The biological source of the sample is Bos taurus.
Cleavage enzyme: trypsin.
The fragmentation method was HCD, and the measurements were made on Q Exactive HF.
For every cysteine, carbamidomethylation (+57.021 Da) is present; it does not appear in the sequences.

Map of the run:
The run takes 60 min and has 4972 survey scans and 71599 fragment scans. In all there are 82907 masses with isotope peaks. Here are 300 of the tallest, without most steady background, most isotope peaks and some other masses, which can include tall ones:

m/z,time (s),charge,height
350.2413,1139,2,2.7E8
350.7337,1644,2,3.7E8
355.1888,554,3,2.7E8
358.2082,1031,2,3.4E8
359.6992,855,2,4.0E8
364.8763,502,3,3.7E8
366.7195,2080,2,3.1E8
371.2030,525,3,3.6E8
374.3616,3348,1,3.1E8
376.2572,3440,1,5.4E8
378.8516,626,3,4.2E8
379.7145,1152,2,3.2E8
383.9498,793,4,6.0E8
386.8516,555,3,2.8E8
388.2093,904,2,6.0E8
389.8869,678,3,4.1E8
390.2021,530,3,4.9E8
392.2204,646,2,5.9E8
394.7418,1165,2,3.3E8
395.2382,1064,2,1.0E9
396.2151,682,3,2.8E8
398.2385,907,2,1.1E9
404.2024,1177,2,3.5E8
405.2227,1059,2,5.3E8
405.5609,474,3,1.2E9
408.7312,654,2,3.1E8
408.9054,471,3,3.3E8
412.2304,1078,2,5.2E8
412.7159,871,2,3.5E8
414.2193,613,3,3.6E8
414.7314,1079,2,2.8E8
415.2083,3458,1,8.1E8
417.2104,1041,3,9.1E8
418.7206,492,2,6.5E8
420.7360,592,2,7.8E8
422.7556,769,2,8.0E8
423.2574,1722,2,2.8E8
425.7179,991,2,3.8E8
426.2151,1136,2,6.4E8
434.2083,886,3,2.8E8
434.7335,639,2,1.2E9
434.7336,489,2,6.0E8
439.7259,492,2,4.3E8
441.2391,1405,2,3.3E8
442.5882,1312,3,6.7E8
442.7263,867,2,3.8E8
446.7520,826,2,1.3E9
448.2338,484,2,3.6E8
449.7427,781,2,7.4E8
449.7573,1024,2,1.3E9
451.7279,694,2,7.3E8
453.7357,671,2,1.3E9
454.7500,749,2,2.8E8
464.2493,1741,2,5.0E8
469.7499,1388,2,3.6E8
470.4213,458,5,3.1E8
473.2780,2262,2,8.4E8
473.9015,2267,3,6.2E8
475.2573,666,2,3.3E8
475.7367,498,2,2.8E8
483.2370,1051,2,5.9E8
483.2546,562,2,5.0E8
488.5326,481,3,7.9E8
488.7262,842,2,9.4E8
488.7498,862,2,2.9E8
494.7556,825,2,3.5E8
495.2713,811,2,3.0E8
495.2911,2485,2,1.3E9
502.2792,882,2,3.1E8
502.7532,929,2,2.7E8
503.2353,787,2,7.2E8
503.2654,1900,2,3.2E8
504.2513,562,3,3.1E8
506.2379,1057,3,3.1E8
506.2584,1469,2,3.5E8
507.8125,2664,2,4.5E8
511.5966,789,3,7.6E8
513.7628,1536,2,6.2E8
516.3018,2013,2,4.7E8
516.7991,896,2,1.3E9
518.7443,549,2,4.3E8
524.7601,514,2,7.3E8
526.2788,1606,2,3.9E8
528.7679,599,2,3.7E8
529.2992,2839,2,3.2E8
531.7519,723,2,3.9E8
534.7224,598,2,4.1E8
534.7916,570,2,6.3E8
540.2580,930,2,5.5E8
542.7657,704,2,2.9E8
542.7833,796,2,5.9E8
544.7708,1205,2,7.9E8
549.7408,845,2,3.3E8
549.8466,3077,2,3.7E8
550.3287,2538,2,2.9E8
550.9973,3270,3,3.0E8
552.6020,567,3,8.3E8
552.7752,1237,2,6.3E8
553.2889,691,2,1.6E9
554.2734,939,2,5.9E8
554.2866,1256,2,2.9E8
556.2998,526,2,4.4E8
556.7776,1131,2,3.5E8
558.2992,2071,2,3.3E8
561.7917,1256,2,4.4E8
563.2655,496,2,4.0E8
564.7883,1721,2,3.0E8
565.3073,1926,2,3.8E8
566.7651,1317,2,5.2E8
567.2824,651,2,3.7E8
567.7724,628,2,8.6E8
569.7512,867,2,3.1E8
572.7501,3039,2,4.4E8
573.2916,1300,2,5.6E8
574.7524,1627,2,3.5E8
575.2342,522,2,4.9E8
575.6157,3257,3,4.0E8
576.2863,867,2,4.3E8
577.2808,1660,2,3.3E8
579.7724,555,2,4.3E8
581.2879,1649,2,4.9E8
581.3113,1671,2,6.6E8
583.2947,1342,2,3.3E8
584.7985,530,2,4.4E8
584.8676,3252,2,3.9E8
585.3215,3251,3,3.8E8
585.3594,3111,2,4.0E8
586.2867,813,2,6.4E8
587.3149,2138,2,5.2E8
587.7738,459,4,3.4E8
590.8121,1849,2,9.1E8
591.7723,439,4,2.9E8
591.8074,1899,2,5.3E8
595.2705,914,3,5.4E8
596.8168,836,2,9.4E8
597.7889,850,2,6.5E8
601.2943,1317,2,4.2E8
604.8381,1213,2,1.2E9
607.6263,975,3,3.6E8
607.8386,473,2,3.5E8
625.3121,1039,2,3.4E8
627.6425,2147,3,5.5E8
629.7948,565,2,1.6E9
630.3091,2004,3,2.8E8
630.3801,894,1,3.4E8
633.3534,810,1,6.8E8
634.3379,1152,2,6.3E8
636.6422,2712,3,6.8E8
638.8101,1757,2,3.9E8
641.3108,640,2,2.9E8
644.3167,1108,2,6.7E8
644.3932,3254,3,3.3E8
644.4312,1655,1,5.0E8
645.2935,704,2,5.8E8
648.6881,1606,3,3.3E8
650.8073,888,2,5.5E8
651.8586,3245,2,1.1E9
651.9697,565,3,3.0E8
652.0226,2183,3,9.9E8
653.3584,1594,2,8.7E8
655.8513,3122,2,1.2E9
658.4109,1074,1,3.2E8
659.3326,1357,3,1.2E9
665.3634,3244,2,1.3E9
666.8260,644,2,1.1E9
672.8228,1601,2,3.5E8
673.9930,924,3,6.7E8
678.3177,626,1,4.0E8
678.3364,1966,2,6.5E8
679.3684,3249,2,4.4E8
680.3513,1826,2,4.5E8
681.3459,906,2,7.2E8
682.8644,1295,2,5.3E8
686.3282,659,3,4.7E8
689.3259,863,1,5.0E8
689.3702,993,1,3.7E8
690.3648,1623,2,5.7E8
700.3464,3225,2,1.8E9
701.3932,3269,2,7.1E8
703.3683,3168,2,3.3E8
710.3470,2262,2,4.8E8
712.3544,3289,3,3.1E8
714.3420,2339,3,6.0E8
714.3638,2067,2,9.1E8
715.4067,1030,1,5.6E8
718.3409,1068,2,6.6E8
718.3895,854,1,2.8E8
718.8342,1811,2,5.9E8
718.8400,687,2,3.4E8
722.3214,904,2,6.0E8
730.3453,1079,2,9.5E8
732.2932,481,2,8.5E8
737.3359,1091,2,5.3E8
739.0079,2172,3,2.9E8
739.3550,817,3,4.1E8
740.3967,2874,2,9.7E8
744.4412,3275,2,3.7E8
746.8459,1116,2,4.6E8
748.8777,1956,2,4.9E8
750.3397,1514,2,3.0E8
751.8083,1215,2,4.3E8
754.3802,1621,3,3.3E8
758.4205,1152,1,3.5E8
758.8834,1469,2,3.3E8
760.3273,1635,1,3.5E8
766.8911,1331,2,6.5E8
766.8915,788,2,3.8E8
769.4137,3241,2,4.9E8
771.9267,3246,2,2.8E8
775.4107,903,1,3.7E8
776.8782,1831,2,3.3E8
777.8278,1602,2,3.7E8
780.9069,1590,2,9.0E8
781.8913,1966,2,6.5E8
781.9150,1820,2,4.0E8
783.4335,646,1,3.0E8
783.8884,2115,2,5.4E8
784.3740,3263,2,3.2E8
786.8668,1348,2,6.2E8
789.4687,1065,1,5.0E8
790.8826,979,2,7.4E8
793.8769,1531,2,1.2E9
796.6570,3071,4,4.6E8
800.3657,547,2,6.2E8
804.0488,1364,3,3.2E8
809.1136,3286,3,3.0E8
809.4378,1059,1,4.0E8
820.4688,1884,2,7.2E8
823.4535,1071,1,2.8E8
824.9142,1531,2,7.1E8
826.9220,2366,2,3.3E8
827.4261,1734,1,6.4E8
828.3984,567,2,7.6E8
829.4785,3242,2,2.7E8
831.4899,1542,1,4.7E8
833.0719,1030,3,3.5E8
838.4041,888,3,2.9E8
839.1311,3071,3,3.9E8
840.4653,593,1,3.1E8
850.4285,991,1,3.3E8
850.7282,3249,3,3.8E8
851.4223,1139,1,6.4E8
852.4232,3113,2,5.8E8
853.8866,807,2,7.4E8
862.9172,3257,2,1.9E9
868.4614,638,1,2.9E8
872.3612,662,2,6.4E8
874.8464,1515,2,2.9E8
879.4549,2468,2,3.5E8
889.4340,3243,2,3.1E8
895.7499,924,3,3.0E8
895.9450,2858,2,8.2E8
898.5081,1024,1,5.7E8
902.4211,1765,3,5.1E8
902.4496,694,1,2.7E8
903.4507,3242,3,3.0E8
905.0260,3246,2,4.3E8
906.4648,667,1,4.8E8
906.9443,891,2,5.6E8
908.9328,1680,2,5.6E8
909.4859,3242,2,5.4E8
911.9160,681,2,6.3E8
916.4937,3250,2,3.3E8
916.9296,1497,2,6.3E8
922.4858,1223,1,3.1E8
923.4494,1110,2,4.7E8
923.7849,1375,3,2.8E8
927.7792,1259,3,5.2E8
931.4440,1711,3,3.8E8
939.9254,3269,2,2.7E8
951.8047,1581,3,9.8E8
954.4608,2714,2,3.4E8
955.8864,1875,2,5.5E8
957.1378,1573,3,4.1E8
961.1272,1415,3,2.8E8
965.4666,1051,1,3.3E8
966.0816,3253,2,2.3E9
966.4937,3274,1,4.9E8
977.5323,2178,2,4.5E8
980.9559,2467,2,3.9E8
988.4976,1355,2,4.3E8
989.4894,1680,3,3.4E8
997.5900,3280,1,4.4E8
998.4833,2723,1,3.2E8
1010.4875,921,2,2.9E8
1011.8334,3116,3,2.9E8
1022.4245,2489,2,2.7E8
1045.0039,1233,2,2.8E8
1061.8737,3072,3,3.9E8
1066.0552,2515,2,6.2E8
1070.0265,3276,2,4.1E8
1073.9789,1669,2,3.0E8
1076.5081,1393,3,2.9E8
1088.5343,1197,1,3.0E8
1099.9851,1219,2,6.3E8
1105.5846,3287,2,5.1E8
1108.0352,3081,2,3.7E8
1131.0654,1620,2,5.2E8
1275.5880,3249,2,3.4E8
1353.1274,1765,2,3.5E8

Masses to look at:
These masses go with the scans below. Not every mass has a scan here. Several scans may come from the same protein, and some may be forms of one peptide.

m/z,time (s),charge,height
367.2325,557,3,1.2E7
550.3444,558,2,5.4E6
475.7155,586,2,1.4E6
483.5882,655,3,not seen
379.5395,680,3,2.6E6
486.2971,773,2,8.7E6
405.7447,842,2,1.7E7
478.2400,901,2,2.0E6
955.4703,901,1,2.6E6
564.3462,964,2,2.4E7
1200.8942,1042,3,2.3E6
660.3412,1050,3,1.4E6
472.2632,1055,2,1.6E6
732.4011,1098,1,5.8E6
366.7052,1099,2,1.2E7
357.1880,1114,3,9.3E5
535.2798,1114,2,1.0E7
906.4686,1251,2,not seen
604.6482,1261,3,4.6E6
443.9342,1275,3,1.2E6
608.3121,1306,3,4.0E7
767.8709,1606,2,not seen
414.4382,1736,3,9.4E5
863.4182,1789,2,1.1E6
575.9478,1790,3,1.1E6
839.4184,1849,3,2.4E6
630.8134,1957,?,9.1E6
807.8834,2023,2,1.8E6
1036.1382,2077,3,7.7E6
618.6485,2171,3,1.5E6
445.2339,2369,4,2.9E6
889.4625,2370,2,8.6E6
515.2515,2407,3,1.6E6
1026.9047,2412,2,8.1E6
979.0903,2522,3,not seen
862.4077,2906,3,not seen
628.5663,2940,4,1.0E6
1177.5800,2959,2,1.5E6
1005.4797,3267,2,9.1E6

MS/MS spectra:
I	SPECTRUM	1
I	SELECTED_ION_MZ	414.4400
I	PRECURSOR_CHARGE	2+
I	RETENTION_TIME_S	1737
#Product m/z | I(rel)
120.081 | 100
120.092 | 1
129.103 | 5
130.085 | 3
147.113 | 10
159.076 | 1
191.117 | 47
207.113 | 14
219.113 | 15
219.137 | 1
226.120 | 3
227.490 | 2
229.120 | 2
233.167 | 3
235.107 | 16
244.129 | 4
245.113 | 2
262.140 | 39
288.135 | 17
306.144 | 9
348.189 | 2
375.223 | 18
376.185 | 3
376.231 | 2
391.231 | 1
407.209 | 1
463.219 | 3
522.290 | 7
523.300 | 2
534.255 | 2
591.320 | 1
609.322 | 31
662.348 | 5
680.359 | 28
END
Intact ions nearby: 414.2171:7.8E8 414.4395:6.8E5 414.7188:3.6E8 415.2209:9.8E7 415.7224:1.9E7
Interpretation: unidentified

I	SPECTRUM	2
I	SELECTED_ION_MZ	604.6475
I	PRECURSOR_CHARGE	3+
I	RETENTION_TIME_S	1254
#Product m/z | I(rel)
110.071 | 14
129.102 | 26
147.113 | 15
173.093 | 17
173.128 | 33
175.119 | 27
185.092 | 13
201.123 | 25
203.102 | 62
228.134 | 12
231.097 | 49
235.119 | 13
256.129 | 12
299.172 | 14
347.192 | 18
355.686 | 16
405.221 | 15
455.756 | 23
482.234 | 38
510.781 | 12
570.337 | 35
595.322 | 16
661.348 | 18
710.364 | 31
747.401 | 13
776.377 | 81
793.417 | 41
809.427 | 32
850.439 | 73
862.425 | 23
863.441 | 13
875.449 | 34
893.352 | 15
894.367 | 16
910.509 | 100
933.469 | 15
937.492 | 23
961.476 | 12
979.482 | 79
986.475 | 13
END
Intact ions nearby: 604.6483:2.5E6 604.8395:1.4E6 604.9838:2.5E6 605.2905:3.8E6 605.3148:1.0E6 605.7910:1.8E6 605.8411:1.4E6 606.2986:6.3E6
Interpretation: KAHLMEVQVN(deam)GGTVAEK
Match probability: 90%
Other contenders: -
From: Large ribosomal subunit protein uL3 (RPL3, P39872)
What each peak is: 776.377 [y8] | 875.449 [y9] | 809.427 [b7] | 710.364 [b6] | 129.102 [y1-H2O] | 937.492 [b8] | 347.192 [y3] | 661.348 [y7] | 355.686 [b6++] | 405.221 [b7++] | 147.113 [y1] | 110.071 [imm. H] | 986.475 [y10-NH3]

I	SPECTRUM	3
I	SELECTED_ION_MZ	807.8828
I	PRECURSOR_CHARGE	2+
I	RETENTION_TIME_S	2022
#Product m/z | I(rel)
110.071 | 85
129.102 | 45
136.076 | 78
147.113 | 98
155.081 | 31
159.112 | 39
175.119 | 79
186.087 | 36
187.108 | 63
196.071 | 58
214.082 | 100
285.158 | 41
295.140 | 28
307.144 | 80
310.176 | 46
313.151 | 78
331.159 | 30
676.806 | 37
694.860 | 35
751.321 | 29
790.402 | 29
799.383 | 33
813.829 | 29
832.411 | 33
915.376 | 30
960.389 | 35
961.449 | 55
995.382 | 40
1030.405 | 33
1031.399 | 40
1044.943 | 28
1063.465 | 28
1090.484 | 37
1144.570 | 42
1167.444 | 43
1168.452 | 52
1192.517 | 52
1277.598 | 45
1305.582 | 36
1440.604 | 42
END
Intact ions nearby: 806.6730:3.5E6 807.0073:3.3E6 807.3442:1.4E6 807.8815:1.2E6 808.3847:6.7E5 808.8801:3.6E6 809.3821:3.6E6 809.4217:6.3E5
Interpretation: DVQQTLSPGDELYK plus a sodium ion in place of a proton (+21.982 Da), site not determined
Match probability: 35%
Other contenders: -
From: Peptidoglycan recognition protein 1 (PGLYRP1, Q8SPP7), if the peptide is right
What each peak is: 147.113 [y1] | 136.076 [imm. Y] | 187.108 [a2] | 1192.517 [b11] | 310.176 [y2] | 129.102 [y1-H2O] | 1277.598 [a12] | 1144.570 [y10] | 1305.582 [b12] | 799.383 [precursor-NH3++] | 1063.465 [b10]

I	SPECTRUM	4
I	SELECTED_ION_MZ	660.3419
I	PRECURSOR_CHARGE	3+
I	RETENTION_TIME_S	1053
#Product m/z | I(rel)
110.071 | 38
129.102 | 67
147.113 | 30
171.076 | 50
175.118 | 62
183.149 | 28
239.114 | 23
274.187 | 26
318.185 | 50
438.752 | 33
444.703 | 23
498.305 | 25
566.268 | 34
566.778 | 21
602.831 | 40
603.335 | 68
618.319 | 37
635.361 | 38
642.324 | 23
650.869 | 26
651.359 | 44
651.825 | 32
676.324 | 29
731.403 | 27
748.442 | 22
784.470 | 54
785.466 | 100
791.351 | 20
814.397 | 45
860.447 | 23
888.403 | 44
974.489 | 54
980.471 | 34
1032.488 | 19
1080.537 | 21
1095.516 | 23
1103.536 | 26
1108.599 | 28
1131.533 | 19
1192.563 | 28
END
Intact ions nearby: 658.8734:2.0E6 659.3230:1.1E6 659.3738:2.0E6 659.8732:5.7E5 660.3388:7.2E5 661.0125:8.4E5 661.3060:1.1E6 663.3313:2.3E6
Interpretation: REIVHLQAGQCGNQIGAK
Match probability: 45%
Other contenders: REIVHIQAGQCGNQIGAK (45%)
Leucine and isoleucine cannot be told apart here.
From: Tubulin beta-5 chain (TUBB5, Q2KJD0) (or a close relative)
What each peak is, taking the likeliest candidate: 129.102 [y1-H2O] | 318.185 [b5++] | 635.361 [b5] | 110.071 [imm. H] | 438.752 [b7++] | 147.113 [y1] | 1103.536 [y11] | 498.305 [b4] | 748.442 [b6] | 1032.488 [y10]

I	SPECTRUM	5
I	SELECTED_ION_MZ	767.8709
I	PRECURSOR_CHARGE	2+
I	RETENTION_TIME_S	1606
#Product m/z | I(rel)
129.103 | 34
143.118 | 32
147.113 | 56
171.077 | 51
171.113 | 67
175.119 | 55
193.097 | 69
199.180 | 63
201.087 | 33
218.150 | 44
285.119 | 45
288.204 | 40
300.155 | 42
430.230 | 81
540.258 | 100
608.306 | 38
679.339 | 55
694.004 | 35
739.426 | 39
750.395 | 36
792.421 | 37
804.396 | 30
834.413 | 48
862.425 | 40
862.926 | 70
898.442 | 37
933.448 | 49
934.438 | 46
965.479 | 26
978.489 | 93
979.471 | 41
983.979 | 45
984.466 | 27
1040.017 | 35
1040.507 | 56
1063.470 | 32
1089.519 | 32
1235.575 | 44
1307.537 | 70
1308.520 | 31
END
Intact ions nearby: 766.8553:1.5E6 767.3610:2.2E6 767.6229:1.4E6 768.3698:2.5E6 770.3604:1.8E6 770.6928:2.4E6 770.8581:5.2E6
Interpretation: VAEEQGELAFQDAK
Match probability: 99%
Other contenders: -
From: Keratin, type II cytoskeletal 80 (KRT80, A0JND2) (or a close relative)
What each peak is: 978.489 [y9] | 171.113 [b2] | 147.113 [y1] | 679.339 [y6] | 218.150 [y2] | 1235.575 [y11] | 300.155 [b3] | 608.306 [y5] | 792.421 [y7] | 129.103 [y1-H2O] | 143.118 [a2] | 1089.519 [y10-NH3]

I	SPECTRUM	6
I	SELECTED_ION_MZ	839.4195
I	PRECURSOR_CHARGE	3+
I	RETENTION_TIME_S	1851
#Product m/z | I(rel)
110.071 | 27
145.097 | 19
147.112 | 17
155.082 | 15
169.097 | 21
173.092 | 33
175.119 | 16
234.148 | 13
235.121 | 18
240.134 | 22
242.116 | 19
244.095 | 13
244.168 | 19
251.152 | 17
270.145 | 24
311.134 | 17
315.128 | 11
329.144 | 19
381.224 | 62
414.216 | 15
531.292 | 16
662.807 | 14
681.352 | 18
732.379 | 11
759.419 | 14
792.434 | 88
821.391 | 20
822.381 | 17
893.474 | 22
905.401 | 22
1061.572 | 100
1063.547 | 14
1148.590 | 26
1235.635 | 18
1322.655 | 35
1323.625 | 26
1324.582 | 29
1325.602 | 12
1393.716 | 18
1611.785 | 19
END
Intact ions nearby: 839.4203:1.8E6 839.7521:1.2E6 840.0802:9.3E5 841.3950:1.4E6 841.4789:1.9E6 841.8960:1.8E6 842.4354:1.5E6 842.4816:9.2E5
Interpretation: ATSSLSTSGISMASSSPATPSNIPHK
Match probability: 90%
Other contenders: -
From: CAP-Gly domain containing linker protein 1 (CLIP1, A0A3Q1MMB2)
What each peak is: 1061.572 [y10] | 792.434 [y7] | 381.224 [y3] | 1322.655 [y13] | 173.092 [b2] | 110.071 [imm. H] | 1148.590 [y11] | 270.145 [internal-PAT] | 893.474 [y8] | 169.097 [internal-PA] | 145.097 [a2] | 329.144 [b4-H2O] | 1611.785 [y16] | 242.116 [b3-H2O] | 1393.716 [y14] | 1235.635 [y12] | 147.112 [y1] | 531.292 [y10++] | 155.082 [b2-H2O]

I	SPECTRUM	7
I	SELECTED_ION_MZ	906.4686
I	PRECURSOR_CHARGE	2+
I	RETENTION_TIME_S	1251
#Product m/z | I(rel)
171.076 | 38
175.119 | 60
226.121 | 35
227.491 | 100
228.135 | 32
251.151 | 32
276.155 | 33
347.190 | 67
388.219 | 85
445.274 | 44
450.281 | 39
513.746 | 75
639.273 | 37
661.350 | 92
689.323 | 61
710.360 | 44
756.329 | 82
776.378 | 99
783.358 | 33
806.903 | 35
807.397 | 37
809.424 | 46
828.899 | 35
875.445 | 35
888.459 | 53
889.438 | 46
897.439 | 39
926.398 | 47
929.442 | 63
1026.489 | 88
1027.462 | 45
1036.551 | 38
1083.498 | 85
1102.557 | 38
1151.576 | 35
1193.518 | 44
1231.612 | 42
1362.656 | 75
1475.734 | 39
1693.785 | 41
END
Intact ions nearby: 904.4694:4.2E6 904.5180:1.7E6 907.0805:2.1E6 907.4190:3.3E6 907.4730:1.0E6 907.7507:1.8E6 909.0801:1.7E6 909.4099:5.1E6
The same neutral mass as scan 2, at another charge and at about the same time. The peaks in common include that scan's b6, b7, y3, y7, y8 and y9.
Interpretation: KAHLMEVQVN(deam)GGTVAEK
Match probability: 99%
Other contenders: -
From: Large ribosomal subunit protein uL3 (RPL3, P39872)
What each peak is: 776.378 [y8] | 661.350 [y7] | 1362.656 [y13] | 347.190 [y3] | 809.424 [b7] | 710.360 [b6] | 1231.612 [y12] | 450.281 [b4] | 1475.734 [y14] | 1102.557 [y11] | 1036.551 [b9] | 807.397 [y15++ isotope] | 1151.576 [b10] | 875.445 [y9] | 806.903 [y15++] | 276.155 [y2]

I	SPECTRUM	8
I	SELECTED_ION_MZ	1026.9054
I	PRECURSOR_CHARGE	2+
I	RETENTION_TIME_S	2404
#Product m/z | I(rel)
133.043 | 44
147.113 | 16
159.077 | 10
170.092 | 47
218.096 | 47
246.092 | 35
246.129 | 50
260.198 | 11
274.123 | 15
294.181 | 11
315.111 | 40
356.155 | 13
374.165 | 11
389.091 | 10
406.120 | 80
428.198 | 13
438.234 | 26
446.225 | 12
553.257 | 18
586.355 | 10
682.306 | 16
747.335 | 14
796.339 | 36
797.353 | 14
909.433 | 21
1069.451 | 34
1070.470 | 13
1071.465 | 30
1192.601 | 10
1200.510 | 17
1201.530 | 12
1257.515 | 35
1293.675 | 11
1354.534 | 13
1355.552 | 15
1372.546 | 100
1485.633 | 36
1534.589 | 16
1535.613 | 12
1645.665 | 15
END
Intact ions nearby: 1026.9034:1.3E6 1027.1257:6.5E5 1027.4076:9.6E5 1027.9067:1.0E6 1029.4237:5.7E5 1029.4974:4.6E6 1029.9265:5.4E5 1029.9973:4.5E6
Interpretation: no reliable match

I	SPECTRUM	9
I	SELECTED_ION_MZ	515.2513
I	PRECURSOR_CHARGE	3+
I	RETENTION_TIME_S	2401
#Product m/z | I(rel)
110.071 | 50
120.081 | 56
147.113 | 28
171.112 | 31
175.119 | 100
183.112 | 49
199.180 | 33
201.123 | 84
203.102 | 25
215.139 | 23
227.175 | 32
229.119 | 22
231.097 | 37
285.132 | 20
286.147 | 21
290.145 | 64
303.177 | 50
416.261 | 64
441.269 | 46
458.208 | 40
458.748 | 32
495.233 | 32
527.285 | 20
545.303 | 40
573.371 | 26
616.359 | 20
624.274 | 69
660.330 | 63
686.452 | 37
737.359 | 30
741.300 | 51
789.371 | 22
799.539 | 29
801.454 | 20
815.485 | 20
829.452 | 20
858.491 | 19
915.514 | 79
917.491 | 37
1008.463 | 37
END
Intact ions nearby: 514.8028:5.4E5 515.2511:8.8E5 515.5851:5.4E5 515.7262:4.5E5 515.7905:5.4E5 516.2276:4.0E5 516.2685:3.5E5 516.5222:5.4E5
Interpretation: EVFHELEDELQR
Match probability: 99%
Other contenders: -
From: Dystonin (DST, A0AAA9SX66)
What each peak is: 175.119 [y1] | 201.123 [a2] | 624.274 [b5-H2O] | 416.261 [y3] | 660.330 [y5] | 120.081 [imm. F] | 110.071 [imm. H] | 303.177 [y2] | 545.303 [y4] | 495.233 [b4-H2O] | 737.359 [b6-H2O] | 229.119 [b2] | 789.371 [y6] | 286.147 [y2-NH3] | 285.132 [internal-FH]

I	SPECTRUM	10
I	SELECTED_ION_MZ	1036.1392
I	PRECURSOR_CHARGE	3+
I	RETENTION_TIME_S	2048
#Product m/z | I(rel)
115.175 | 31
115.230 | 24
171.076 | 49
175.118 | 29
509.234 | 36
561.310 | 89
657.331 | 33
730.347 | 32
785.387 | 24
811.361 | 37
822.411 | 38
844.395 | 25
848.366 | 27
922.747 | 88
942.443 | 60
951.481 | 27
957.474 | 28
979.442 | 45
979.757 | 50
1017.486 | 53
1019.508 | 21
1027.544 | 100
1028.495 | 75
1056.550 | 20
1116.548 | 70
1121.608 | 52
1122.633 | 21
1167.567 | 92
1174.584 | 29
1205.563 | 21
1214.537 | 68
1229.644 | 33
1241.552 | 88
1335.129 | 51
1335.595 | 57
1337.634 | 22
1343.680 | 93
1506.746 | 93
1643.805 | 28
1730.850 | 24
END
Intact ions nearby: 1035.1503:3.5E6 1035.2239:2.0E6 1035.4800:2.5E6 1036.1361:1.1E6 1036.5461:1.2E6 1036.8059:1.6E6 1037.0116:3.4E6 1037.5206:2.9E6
Interpretation: unassigned
A peptide near this m/z would explain some peaks: GATLSHYNIVNNANMIGQR, charge 2, m/z 1037.02; its peaks: 175.118 [y1] | 730.347 [b7] | 844.395 [b8] | 957.474 [b9] | 1017.486 [y9] | 1056.550 [b10] | 1229.644 [y11] | 1343.680 [y12] | 1506.746 [y13] | 1643.805 [y14] | 1730.850 [y15]

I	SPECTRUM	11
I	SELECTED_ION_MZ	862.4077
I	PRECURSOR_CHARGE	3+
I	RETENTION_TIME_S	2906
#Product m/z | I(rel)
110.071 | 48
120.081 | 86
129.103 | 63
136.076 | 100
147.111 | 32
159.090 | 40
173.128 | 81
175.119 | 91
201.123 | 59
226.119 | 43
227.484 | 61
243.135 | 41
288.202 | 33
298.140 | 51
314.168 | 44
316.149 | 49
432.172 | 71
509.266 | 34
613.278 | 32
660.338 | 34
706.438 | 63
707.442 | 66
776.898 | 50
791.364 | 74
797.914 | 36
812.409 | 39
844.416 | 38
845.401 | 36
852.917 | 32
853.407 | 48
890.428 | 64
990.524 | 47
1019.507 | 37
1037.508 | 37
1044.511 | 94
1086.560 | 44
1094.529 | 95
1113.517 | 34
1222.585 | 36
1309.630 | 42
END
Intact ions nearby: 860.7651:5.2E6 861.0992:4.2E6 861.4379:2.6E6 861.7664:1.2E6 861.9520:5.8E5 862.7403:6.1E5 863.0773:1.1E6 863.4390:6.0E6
Interpretation: TVDKAPEAWDYSQGFVNEEMIR
Match probability: 99%
Other contenders: -
From: NADH-cytochrome b5 reductase 3 (CYB5R3, P07514)
What each peak is: 136.076 [imm. Y] | 1094.529 [y9] | 175.119 [y1] | 120.081 [imm. F] | 173.128 [a2] | 791.364 [y6] | 890.428 [y7] | 201.123 [b2] | 298.140 [b3-H2O] | 316.149 [b3] | 1309.630 [y11] | 159.090 [imm. W] | 812.409 [b8] | 1019.507 [y8-H2O] | 1037.508 [y8] | 1222.585 [y10] | 1113.517 [b10] | 288.202 [y2]

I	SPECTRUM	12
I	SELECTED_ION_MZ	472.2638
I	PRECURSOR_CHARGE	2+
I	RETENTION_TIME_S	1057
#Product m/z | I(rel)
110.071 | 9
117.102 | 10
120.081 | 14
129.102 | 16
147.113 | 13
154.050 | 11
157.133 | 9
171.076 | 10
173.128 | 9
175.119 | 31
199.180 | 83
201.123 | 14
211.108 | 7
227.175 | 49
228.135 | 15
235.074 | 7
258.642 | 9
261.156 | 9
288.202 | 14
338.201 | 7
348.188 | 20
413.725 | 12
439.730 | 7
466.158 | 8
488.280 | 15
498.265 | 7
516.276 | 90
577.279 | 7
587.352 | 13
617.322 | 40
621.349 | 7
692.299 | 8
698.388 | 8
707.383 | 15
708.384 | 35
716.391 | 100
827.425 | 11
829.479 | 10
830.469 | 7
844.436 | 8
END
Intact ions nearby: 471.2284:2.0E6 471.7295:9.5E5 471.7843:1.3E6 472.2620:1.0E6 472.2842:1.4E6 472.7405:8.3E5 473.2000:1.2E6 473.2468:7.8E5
Interpretation: VQEVAELR
Match probability: 99%
Other contenders: -
From: CAP-Gly domain containing linker protein 1 (CLIP1, A0A3Q1MMB2)
What each peak is: 716.391 [y6] | 175.119 [y1] | 228.135 [b2] | 488.280 [y4] | 288.202 [y2] | 587.352 [y5] | 413.725 [y7-H2O++] | 827.425 [y7-NH3] | 698.388 [y6-H2O] | 844.436 [y7] | 211.108 [b2-NH3]
Probably mixed in: LLVTPASGGK, charge 2, m/z 471.78; its peaks: 147.113 [y1] | 227.175 [b2] | 261.156 [y3] | 348.188 [y4] | 516.276 [y6] | 617.322 [y7] | 829.479 [y9]

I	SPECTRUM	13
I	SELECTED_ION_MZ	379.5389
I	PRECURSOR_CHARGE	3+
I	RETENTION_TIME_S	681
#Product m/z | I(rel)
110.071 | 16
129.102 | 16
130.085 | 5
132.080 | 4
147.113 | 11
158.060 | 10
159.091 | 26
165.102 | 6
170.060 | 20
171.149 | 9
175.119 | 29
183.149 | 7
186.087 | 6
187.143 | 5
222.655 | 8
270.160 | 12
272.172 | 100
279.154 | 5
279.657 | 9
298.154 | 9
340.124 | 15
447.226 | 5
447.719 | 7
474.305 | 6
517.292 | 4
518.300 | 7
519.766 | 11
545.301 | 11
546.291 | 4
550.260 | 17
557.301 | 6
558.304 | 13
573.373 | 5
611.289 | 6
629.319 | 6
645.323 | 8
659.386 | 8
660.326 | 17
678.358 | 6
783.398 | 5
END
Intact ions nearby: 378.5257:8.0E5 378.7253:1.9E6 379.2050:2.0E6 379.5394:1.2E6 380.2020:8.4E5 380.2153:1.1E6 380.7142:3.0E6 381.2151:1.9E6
Interpretation: WKPLHSDPR with an M+1 precursor
Match probability: 55%
Other contenders: -
From: Carboxypeptidase (SCPEP1, Q2NKZ9), if the peptide is right
What each peak is: 272.172 [y2] | 175.119 [y1] | 159.091 [imm. W] | 550.260 [internal-PLHSD] | 110.071 [imm. H] | 340.124 [internal-HSD] | 298.154 [b2-NH3] | 611.289 [y5]

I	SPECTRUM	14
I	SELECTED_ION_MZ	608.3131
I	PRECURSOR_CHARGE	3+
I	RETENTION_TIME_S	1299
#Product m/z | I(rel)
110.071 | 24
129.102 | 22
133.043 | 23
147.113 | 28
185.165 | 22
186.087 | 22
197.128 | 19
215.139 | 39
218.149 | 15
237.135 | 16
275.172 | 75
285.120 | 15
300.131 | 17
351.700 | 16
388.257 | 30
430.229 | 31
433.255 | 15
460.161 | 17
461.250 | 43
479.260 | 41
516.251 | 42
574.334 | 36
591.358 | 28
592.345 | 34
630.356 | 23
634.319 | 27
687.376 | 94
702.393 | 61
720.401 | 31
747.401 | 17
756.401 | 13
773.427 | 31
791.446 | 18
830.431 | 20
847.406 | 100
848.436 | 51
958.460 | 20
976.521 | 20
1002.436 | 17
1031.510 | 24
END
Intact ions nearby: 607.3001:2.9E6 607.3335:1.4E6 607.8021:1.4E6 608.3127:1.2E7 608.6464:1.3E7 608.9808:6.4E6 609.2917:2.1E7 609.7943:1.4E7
Interpretation: EIVHLQAGQCGNQIGAK
Match probability: 50%
Other contenders: EIVHIQAGQCGNQIGAK (50%)
Leucine and isoleucine cannot be told apart here.
From: Tubulin beta-5 chain (TUBB5, Q2KJD0) (or a close relative)
What each peak is, taking the likeliest candidate: 847.406 [y8] | 687.376 [y7] | 275.172 [y3] | 702.393 [b6-H2O] | 461.250 [b4-H2O] | 479.260 [b4] | 215.139 [a2] | 574.334 [b5-H2O] | 592.345 [b5] | 773.427 [b7-H2O] | 720.401 [b6] | 388.257 [y4] | 147.113 [y1] | 110.071 [imm. H] | 133.043 [imm. C(cam)] | 630.356 [y6] | 129.102 [y1-H2O] | 186.087 [internal-GQ] | 976.521 [b9] | 791.446 [b7] | 460.161 [internal-QCGN] | 300.131 [internal-GNQ] | 351.700 [b6-H2O++] | 237.135 [internal-VH] | 218.149 [y2]

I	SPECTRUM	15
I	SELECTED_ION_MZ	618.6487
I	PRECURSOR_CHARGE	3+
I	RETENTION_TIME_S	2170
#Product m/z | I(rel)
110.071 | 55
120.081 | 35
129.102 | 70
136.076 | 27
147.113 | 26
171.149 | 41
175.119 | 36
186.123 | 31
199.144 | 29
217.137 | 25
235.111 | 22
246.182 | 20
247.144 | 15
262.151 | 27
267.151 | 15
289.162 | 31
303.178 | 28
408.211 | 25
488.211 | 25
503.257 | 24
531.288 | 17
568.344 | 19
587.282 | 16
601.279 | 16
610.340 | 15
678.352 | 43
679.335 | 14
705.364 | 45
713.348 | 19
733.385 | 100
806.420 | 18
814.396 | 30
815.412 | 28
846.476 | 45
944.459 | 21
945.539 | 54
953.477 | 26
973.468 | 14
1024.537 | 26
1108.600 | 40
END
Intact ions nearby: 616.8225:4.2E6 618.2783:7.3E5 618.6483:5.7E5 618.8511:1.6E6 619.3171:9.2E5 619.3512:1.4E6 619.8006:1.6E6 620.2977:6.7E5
Interpretation: VVMITGDNPLTACHVAR
Match probability: 90%
Other contenders: -
From: Endoplasmic reticulum transmembrane helix translocase (ATP13A1, F1MYA8)
What each peak is: 110.071 [imm. H] | 171.149 [a2] | 175.119 [y1] | 814.396 [y7] | 199.144 [b2] | 1024.537 [y9] | 713.348 [y6]
Probably mixed in: KYVLPNFEVK, charge 2, m/z 618.85; its peaks: 147.113 [y1] | 246.182 [y2] | 733.385 [y6] | 846.476 [y7] | 945.539 [y8] | 1108.600 [y9]

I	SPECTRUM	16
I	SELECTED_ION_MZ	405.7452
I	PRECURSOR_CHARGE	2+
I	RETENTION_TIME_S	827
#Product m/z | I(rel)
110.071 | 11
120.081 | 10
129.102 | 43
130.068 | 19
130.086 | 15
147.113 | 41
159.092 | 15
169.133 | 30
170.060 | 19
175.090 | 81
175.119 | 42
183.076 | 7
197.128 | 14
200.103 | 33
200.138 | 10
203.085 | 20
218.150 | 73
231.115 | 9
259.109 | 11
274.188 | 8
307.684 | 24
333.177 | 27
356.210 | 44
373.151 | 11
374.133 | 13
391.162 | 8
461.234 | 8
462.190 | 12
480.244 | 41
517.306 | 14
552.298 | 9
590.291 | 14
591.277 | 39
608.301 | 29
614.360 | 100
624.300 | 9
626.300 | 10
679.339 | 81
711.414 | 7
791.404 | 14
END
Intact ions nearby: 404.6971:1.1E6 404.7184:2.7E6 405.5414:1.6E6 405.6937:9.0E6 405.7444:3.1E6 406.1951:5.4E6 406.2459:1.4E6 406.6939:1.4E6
Interpretation: VPPASALR
Match probability: 70%
Other contenders: VPPAALSR (25%)
Different peptides fit this precursor.
From: Peptidoglycan recognition protein 1 (PGLYRP1, Q8SPP7), if the peptide is right
What each peak is, taking the likeliest candidate: 614.360 [y6] | 356.210 [y7++] | 175.119 [y1] | 169.133 [a2] | 307.684 [y6++] | 197.128 [b2] | 517.306 [y5] | 711.414 [y7]
Probably mixed in: MAQFDAK, charge 2, m/z 405.69; its peaks: 147.113 [y1] | 203.085 [b2] | 218.150 [y2] | 333.177 [y3] | 480.244 [y4] | 608.301 [y5] | 679.339 [y6]

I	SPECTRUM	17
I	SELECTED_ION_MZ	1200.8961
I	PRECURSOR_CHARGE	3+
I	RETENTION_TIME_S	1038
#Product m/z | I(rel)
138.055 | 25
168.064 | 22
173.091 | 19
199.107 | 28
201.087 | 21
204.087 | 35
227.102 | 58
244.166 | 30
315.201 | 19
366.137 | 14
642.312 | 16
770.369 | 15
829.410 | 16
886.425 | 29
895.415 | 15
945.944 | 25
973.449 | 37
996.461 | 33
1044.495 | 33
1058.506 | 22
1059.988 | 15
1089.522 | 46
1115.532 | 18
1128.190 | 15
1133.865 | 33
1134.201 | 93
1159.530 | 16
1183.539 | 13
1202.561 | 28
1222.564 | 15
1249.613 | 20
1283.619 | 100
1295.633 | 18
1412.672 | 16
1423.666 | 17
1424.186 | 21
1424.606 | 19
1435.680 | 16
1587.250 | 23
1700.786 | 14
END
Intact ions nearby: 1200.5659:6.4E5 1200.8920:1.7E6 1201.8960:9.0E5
Interpretation: AEPEPTEGAEGKPEPPKDAEQEPAAASGPSTGGDAPK with an M+1 precursor
Match probability: 85%
Other contenders: -
From: Brain acid soluble protein 1 (BASP1, P80724)
What each peak is: 1283.619 [y15] | 1134.201 [y35+++ isotope] | 227.102 [internal-EP] | 1089.522 [y23++] | 973.449 [y11] | 1044.495 [y12] | 1133.865 [y35+++] | 244.166 [y2] | 886.425 [y10] | 1202.561 [y25++] | 199.107 [internal-PT] | 1587.250 [y33++] | 201.087 [b2] | 173.091 [a2] | 315.201 [y3] | 1115.532 [y13] | 1423.666 [y30++] | 1412.672 [y16] | 642.312 [y15++] | 829.410 [y9]

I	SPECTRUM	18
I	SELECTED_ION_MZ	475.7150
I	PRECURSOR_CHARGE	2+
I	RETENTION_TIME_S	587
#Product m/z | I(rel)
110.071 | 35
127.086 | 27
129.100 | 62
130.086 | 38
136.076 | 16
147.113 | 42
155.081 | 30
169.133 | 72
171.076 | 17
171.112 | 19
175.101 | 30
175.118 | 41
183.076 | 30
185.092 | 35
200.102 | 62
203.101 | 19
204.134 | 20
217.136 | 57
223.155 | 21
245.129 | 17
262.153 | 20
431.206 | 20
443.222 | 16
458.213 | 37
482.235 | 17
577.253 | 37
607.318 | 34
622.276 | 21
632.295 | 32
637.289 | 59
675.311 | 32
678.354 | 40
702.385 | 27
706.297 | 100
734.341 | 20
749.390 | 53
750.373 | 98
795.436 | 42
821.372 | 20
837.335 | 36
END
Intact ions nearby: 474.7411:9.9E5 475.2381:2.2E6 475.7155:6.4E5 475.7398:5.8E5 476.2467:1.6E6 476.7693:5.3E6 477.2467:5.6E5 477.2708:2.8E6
Interpretation: LMEGEESR
Match probability: 99%
Other contenders: -
From: Keratin, type II cytoskeletal 80 (KRT80, A0JND2) (or a close relative)
What each peak is: 706.297 [y6] | 217.136 [a2] | 175.118 [y1] | 577.253 [y5] | 837.335 [y7] | 262.153 [y2] | 245.129 [b2]

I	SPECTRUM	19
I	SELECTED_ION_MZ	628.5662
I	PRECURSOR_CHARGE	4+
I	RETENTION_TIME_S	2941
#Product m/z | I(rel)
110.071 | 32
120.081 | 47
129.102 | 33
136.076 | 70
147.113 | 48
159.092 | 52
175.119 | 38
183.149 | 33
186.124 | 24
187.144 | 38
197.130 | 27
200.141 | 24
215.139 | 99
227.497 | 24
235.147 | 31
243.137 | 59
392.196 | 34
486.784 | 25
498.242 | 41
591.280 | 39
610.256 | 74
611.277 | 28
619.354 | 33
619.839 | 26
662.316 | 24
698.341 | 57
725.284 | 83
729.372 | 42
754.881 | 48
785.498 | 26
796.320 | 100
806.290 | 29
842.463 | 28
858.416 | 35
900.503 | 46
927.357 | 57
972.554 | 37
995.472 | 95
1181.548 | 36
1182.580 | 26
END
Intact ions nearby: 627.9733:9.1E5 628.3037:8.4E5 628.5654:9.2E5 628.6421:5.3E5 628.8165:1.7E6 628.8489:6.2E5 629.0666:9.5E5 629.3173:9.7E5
Interpretation: IEQQYQNVLTLWHESHINMK
Match probability: 99%
Other contenders: -
From: Dystonin (DST, A0AAA9SX66)
What each peak is: 215.139 [a2] | 995.472 [y8] | 136.076 [imm. Y] | 243.137 [b2] | 698.341 [y11++] | 159.092 [imm. W] | 147.113 [y1] | 754.881 [y12++] | 729.372 [y6] | 498.242 [y8++] | 591.280 [y9++] | 1181.548 [y9] | 858.416 [y7] | 392.196 [y3] | 129.102 [y1-H2O] | 110.071 [imm. H] | 662.316 [b5]

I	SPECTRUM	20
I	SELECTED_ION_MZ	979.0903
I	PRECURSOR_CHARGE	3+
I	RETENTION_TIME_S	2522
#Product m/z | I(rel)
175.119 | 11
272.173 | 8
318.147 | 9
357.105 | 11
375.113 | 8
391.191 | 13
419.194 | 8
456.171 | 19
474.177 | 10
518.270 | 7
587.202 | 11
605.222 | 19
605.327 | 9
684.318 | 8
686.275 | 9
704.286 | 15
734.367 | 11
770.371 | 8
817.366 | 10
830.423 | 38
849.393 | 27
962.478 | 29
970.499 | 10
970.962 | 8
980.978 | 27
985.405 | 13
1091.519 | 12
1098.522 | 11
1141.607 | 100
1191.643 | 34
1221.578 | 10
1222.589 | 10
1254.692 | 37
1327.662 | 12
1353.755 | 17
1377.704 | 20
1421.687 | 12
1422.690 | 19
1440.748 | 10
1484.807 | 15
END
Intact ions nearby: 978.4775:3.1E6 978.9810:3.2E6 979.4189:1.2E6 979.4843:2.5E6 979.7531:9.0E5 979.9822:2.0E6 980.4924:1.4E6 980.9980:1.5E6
Interpretation: GDAEKPEEELEEEDDEELDETLSER
Match probability: 90%
Other contenders: -
From: Mitochondrial import receptor subunit TOM22 homolog (TOMM22, A6QPI6)
What each peak is: 962.478 [y8] | 849.393 [y7] | 985.405 [b9] | 391.191 [y3] | 1091.519 [y9] | 734.367 [y6] | 175.119 [y1] | 605.327 [y5]

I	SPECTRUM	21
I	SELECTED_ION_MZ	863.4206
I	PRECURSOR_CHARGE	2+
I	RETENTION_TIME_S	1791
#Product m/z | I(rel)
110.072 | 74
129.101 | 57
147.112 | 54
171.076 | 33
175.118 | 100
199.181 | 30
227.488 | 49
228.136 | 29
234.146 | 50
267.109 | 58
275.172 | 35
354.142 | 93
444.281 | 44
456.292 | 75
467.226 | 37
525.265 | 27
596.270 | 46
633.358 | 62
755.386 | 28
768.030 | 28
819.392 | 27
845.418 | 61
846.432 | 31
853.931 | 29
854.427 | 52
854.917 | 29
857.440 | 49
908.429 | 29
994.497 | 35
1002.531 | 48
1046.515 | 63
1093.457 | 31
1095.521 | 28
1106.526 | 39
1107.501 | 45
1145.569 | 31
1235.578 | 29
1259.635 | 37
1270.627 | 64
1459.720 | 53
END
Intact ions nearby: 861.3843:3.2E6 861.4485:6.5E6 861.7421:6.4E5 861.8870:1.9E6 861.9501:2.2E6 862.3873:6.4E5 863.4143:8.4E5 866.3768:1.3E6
Interpretation: SEHLEQGPMIEQLSK
Match probability: 99%
Other contenders: -
From: Large ribosomal subunit protein mL42 (MRPL42, P82927)
What each peak is: 354.142 [b3] | 110.072 [imm. H] | 129.101 [y1-H2O] | 147.112 [y1] | 854.427 [precursor-H2O++] | 234.146 [y2] | 1002.531 [y9] | 596.270 [b5] | 467.226 [b4] | 1259.635 [y11] | 854.917 [precursor-NH3++] | 755.386 [y13++]

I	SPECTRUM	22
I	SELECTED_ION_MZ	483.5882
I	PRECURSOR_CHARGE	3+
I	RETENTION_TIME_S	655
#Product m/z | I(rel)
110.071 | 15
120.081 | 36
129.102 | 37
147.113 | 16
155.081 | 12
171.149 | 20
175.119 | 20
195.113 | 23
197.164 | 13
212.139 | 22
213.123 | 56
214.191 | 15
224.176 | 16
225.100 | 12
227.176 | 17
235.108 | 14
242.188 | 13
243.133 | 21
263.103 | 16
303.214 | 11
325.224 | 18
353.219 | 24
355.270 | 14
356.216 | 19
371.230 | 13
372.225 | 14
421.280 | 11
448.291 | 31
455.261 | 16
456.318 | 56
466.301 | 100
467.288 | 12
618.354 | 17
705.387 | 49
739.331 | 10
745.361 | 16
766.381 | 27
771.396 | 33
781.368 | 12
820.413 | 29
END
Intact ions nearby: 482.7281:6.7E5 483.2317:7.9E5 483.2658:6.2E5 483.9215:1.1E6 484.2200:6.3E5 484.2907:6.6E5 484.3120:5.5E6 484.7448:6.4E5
Interpretation: LQVEHAPQSSPGAK
Match probability: 60%
Other contenders: -
From: Guanosine-3',5'-bis(diphosphate) 3'-pyrophosphohydrolase MESH1 (HDDC3, F1MR07), if the peptide is right
What each peak is: 129.102 [y1-H2O] | 771.396 [y8] | 147.113 [y1] | 110.071 [imm. H] | 372.225 [y4]

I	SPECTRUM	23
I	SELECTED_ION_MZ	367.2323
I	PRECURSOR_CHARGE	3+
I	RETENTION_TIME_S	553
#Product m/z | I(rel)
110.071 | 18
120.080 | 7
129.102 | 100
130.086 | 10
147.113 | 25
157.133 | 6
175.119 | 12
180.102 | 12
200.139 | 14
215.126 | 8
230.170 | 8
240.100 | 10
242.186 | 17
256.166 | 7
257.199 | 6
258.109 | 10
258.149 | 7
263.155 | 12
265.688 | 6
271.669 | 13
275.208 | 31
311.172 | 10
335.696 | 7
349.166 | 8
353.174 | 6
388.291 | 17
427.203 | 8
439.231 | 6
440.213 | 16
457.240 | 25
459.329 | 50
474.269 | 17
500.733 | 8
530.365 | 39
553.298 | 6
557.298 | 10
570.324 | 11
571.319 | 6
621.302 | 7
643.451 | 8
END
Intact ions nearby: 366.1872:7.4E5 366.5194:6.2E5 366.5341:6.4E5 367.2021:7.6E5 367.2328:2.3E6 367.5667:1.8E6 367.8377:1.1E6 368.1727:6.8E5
Interpretation: AKEQLAALKK
Match probability: 99%
Other contenders: -
From: ATPase inhibitor, mitochondrial (ATP5IF1, P01096)
What each peak is: 129.102 [y1-H2O] | 459.329 [y4] | 530.365 [y5] | 275.208 [y2] | 457.240 [b4] | 147.113 [y1] | 388.291 [y3] | 242.186 [internal-LK] | 440.213 [b4-NH3] | 200.139 [b2] | 570.324 [b5] | 130.086 [y1-NH3] | 240.100 [internal-EQ-H2O] | 311.172 [b3-H2O] | 258.109 [internal-EQ] | 643.451 [y6] | 230.170 [y4++] | 256.166 [internal-LAA] | 553.298 [b5-NH3] | 265.688 [y5++] | 439.231 [b4-H2O] | 257.199 [y2-H2O]

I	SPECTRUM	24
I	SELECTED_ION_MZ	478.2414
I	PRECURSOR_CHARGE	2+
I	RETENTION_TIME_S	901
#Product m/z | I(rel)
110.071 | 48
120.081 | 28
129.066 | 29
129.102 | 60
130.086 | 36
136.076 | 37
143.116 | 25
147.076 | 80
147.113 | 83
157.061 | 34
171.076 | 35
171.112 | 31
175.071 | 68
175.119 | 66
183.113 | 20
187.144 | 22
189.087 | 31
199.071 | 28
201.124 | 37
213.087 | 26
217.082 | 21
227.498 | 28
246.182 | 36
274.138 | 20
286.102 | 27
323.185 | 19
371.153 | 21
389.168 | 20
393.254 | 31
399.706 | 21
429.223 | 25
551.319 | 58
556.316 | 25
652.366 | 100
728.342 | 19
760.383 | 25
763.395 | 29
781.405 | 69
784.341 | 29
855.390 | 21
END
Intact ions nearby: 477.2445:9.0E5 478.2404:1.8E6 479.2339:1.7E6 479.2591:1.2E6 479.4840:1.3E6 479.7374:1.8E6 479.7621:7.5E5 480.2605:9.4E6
Interpretation: SSETSAFVK
Match probability: 99%
Other contenders: -
From: Carboxypeptidase (SCPEP1, Q2NKZ9)
What each peak is: 652.366 [y6] | 147.113 [y1] | 147.076 [a2] | 781.405 [y7] | 175.071 [b2] | 129.102 [y1-H2O] | 551.319 [y5] | 246.182 [y2] | 130.086 [y1-NH3] | 171.076 [internal-TS-H2O] | 157.061 [b2-H2O] | 189.087 [internal-TS] | 393.254 [y3] | 763.395 [y7-H2O] | 199.071 [internal-SE-H2O] | 120.081 [imm. F] | 286.102 [b3-H2O] | 217.082 [internal-SE] | 389.168 [internal-ETSA]

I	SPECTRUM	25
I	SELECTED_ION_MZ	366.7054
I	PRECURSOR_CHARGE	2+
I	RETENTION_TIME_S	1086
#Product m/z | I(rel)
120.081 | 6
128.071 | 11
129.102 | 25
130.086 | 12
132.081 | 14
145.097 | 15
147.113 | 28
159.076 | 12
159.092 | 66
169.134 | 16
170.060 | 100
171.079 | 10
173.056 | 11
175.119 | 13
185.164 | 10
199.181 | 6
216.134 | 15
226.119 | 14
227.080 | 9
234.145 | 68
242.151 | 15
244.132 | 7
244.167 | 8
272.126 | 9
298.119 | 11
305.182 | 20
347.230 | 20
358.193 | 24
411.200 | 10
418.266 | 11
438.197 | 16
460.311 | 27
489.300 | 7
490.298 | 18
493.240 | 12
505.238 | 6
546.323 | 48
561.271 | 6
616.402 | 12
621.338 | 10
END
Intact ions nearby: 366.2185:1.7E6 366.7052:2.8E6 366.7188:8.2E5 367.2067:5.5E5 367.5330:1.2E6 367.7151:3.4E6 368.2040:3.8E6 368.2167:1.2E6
Interpretation: WGALASK
Match probability: 99%
Other contenders: -
From: Peptidoglycan recognition protein 1 (PGLYRP1, Q8SPP7)
What each peak is: 234.145 [y2] | 159.092 [imm. W] | 546.323 [y6] | 147.113 [y1] | 129.102 [y1-H2O] | 358.193 [precursor-NH3++] | 305.182 [y3] | 242.151 [internal-GAL] | 216.134 [y2-H2O] | 130.086 [y1-NH3] | 418.266 [y4] | 489.300 [y5]

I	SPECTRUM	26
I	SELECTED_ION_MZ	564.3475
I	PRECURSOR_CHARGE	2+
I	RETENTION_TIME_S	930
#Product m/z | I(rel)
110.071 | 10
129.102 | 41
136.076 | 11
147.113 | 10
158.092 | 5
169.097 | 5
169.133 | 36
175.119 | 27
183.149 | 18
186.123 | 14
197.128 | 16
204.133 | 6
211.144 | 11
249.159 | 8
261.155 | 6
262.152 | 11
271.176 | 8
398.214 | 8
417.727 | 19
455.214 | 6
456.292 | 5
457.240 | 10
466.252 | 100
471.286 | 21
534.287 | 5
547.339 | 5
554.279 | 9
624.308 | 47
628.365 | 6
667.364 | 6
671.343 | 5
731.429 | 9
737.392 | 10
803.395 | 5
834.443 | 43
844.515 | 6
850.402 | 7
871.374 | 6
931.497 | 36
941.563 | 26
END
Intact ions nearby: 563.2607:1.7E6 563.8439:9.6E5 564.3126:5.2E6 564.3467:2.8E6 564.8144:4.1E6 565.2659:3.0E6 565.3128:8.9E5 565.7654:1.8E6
Interpretation: no confident match

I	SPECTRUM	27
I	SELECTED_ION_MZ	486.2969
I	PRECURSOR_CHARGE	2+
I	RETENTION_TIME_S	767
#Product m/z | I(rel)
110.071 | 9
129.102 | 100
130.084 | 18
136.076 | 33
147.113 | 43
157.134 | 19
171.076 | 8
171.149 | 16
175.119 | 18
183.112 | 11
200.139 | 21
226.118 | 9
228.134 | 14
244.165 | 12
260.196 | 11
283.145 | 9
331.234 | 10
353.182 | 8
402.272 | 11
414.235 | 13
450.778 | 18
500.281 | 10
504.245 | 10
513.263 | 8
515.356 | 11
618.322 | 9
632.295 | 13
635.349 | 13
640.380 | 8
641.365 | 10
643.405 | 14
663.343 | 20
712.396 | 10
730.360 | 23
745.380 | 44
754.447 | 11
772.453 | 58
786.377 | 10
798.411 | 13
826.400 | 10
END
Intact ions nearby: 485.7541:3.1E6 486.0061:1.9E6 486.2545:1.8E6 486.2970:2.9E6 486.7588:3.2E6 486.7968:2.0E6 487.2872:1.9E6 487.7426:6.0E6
Relative to scan 23, the neutral mass is about 128.10 Da lighter. Recurring here: scan 23's b2 and y1. Moved by the same mass: scan 23's y3 to 260.196 (y2 here), y4 to 331.234 (y3 here), y5 to 402.272 (y4 here), y6 to 515.356 (y5 here).
Interpretation: AKEQLAALK
Match probability: 99%
Other contenders: -
From: ATPase inhibitor, mitochondrial (ATP5IF1, P01096)
What each peak is: 129.102 [y1-H2O] | 772.453 [y7] | 147.113 [y1] | 200.139 [b2] | 130.084 [y1-NH3] | 450.778 [y8++] | 643.405 [y6] | 183.112 [b2-NH3] | 402.272 [y4] | 754.447 [y7-H2O] | 515.356 [y5] | 260.196 [y2] | 331.234 [y3] | 712.396 [b7] | 641.365 [b6]

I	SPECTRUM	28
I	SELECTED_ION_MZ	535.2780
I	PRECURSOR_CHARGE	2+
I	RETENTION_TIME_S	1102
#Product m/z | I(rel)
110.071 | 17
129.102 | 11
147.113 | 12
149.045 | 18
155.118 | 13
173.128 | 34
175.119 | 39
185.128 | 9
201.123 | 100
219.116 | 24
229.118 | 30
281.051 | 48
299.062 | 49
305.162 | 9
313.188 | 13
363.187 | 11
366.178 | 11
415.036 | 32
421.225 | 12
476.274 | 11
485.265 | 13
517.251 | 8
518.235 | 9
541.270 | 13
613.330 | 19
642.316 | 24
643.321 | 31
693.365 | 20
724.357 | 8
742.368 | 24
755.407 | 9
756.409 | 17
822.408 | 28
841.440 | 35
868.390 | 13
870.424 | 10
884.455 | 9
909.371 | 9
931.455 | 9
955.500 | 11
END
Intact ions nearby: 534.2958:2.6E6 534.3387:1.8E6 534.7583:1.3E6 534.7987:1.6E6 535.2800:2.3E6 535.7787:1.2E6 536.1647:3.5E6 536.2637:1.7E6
Interpretation: DIVEHLSEK
Match probability: 99%
Other contenders: -
From: UDP-glucuronosyltransferase (UGT1A6, O18736)
What each peak is: 201.123 [a2] | 841.440 [y7] | 229.118 [b2] | 742.368 [y6] | 613.330 [y5] | 110.071 [imm. H] | 147.113 [y1] | 421.225 [y7++] | 476.274 [y4] | 366.178 [internal-VEH] | 129.102 [y1-H2O] | 363.187 [y3] | 724.357 [y6-H2O]
Probably mixed in: IAQITGPPDR, charge 2, m/z 534.30; its peaks: 175.119 [y1] | 185.128 [b2] | 313.188 [b3] | 541.270 [y5] | 642.316 [y6] | 755.407 [y7]

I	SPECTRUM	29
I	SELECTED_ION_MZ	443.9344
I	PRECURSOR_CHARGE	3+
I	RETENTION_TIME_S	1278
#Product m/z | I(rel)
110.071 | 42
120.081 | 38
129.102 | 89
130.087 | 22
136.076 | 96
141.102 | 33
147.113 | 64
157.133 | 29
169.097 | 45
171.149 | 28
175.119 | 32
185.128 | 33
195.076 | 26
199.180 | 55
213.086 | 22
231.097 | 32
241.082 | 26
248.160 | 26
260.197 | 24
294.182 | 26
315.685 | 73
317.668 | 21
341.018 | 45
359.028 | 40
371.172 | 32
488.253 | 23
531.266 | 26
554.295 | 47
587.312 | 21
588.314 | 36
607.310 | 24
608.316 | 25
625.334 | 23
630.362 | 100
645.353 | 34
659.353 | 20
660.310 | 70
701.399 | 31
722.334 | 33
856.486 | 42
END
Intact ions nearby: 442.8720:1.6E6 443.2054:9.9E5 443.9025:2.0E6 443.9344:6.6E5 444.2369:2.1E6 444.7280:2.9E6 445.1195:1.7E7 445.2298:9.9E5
Interpretation: VVFKPSVVQQAK
Match probability: 60%
Other contenders: -
From: Inter-alpha-trypsin inhibitor heavy chain H5 (ITIH5, A2VE29), if the peptide is right
What each peak is: 129.102 [y1-H2O] | 147.113 [y1] | 856.486 [y8] | 120.081 [imm. F] | 171.149 [a2] | 130.087 [y1-NH3]

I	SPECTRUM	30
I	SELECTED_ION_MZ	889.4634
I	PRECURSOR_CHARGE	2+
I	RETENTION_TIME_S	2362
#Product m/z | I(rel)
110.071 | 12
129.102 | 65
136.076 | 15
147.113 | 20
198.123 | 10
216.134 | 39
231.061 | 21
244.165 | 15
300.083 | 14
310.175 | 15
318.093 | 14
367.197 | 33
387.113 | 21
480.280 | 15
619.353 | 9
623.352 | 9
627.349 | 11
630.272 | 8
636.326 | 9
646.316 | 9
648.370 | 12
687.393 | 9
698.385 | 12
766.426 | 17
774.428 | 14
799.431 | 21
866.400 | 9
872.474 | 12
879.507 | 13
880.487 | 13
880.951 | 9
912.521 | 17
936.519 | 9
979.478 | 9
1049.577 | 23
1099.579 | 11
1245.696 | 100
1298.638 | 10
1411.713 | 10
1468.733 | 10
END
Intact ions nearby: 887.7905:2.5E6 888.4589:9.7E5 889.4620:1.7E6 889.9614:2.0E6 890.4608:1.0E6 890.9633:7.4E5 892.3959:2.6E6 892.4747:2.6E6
Interpretation: DDSSKPVHLTAFLGYK
Match probability: 99%
Other contenders: -
From: Large ribosomal subunit protein uL3 (RPL3, P39872)
What each peak is: 1245.696 [y11] | 129.102 [y1-H2O] | 216.134 [internal-SK] | 367.197 [y3] | 1049.577 [y9] | 387.113 [b4-H2O] | 799.431 [y7] | 231.061 [b2] | 147.113 [y1] | 912.521 [y8] | 136.076 [imm. Y] | 480.280 [y4] | 310.175 [y2] | 300.083 [b3-H2O] | 318.093 [b3] | 774.428 [y14++] | 698.385 [y6] | 110.071 [imm. H] | 627.349 [y5] | 1298.638 [b12] | 1468.733 [b14] | 198.123 [internal-SK-H2O] | 1411.713 [b13] | 866.400 [b8] | 880.951 [precursor-NH3++] | 619.353 [internal-PVHLTA] | 687.393 [y12++] | 979.478 [b9] | 623.352 [y11++] | 630.272 [b6]

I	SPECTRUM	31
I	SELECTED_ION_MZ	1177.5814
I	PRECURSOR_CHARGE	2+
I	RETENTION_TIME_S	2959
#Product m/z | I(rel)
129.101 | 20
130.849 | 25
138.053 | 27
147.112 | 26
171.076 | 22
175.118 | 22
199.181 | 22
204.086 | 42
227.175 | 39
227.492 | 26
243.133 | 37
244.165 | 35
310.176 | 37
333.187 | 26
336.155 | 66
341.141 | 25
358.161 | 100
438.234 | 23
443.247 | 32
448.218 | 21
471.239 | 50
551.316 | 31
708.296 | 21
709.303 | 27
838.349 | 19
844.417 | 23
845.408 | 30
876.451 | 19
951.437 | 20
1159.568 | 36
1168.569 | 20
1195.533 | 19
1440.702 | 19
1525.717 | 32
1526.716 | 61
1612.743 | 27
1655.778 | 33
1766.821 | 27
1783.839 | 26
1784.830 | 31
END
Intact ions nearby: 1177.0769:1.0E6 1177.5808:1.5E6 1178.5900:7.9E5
Interpretation: LEDLVQESMEEKEELLQYK with an M+1 precursor
Match probability: 99%
Other contenders: -
From: Dystonin (DST, A0AAA9SX66)
What each peak is: 358.161 [b3] | 1526.716 [y12] | 471.239 [b4] | 227.175 [internal-LL] | 243.133 [b2] | 310.176 [y2] | 1655.778 [y13] | 443.247 [a4] | 551.316 [y4] | 1784.830 [b15-H2O] | 1766.821 [y14-NH3] | 147.112 [y1] | 1783.839 [y14] | 438.234 [y3] | 199.181 [internal-LL-CO] | 129.101 [y1-H2O] | 1168.569 [precursor-NH3++]

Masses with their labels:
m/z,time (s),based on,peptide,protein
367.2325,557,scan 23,AKEQLAALKK,ATP5IF1
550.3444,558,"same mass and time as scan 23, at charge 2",AKEQLAALKK,ATP5IF1
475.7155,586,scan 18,LMEGEESR,KRT80 (or a close relative)
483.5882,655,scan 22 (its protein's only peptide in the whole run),LQVEHAPQSSPGAK (uncertain),"HDDC3, if the peptide is right (rests on one peptide)"
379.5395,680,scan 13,WKPLHSDPR with an M+1 precursor (uncertain),"SCPEP1, if the peptide is right"
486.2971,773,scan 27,AKEQLAALK,ATP5IF1
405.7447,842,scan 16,VPPASALR (uncertain),"PGLYRP1, if the peptide is right"
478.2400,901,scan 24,SSETSAFVK,SCPEP1
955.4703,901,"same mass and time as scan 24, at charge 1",SSETSAFVK,SCPEP1
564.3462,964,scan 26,not assigned,-
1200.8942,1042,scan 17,AEPEPTEGAEGKPEPPKDAEQEPAAASGPSTGGDAPK with an M+1 precursor,BASP1
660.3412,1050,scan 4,REIVHLQAGQCGNQIGAK (I or L uncertain),TUBB5 (or a close relative)
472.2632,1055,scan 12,VQEVAELR,CLIP1
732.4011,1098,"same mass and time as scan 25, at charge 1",WGALASK,PGLYRP1
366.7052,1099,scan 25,WGALASK,PGLYRP1
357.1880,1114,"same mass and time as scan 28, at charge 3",DIVEHLSEK,UGT1A6
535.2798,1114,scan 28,DIVEHLSEK,UGT1A6
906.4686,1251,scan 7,KAHLMEVQVN(deam)GGTVAEK,RPL3
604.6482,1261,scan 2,KAHLMEVQVN(deam)GGTVAEK,RPL3
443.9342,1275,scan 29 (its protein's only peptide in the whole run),VVFKPSVVQQAK (uncertain),"ITIH5, if the peptide is right (rests on one peptide)"
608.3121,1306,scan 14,EIVHLQAGQCGNQIGAK (I or L uncertain),TUBB5 (or a close relative)
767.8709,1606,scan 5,VAEEQGELAFQDAK,KRT80 (or a close relative)
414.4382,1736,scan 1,not assigned,-
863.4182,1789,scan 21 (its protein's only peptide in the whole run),SEHLEQGPMIEQLSK,MRPL42 (rests on one peptide)
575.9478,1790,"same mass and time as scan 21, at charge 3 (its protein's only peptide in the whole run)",SEHLEQGPMIEQLSK,MRPL42 (rests on one peptide)
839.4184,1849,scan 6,ATSSLSTSGISMASSSPATPSNIPHK,CLIP1
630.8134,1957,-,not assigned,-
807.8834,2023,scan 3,"DVQQTLSPGDELYK, carrying a sodium ion in place of a proton (+21.982 Da) at an undetermined site (only a guess)","PGLYRP1, if the peptide is right"
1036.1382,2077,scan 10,not assigned,-
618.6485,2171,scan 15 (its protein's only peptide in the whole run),VVMITGDNPLTACHVAR,ATP13A1 (rests on one peptide)
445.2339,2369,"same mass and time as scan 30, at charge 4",DDSSKPVHLTAFLGYK,RPL3
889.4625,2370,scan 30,DDSSKPVHLTAFLGYK,RPL3
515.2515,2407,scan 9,EVFHELEDELQR,DST
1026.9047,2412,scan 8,not assigned,-
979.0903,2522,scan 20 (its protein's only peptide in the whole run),GDAEKPEEELEEEDDEELDETLSER,TOMM22 (rests on one peptide)
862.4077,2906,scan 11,TVDKAPEAWDYSQGFVNEEMIR,CYB5R3
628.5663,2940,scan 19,IEQQYQNVLTLWHESHINMK,DST
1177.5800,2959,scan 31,LEDLVQESMEEKEELLQYK with an M+1 precursor,DST
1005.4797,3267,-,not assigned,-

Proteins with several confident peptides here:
- Scans 2, 7 and 30: 2 peptides of Large ribosomal subunit protein uL3 (RPL3, P39872). These scans cover residues 35-50 and 177-193 of its 403 residues.
- Scans 4 and 14: 2 peptides of Tubulin beta-5 chain (TUBB5, Q2KJD0). These scans cover residues 2-19 of its 444 residues. Each could also come from a close relative.
- Scans 5 and 18: 2 peptides of Keratin, type II cytoskeletal 80 (KRT80, A0JND2). These scans cover residues 329-342 and 386-393 of its 422 residues.
- Scans 6 and 12: 2 peptides of CAP-Gly domain containing linker protein 1 (CLIP1, A0A3Q1MMB2). These scans cover residues 145-170 and 512-519 of its 2215 residues.
- Scans 9, 19 and 31: 3 peptides of Dystonin (DST, A0AAA9SX66). These scans cover residues 517-535, 629-648 and 901-912 of its 7267 residues.
- Scans 23 and 27: 2 peptides of ATPase inhibitor, mitochondrial (ATP5IF1, P01096). These scans cover residues 63-72 of its 109 residues.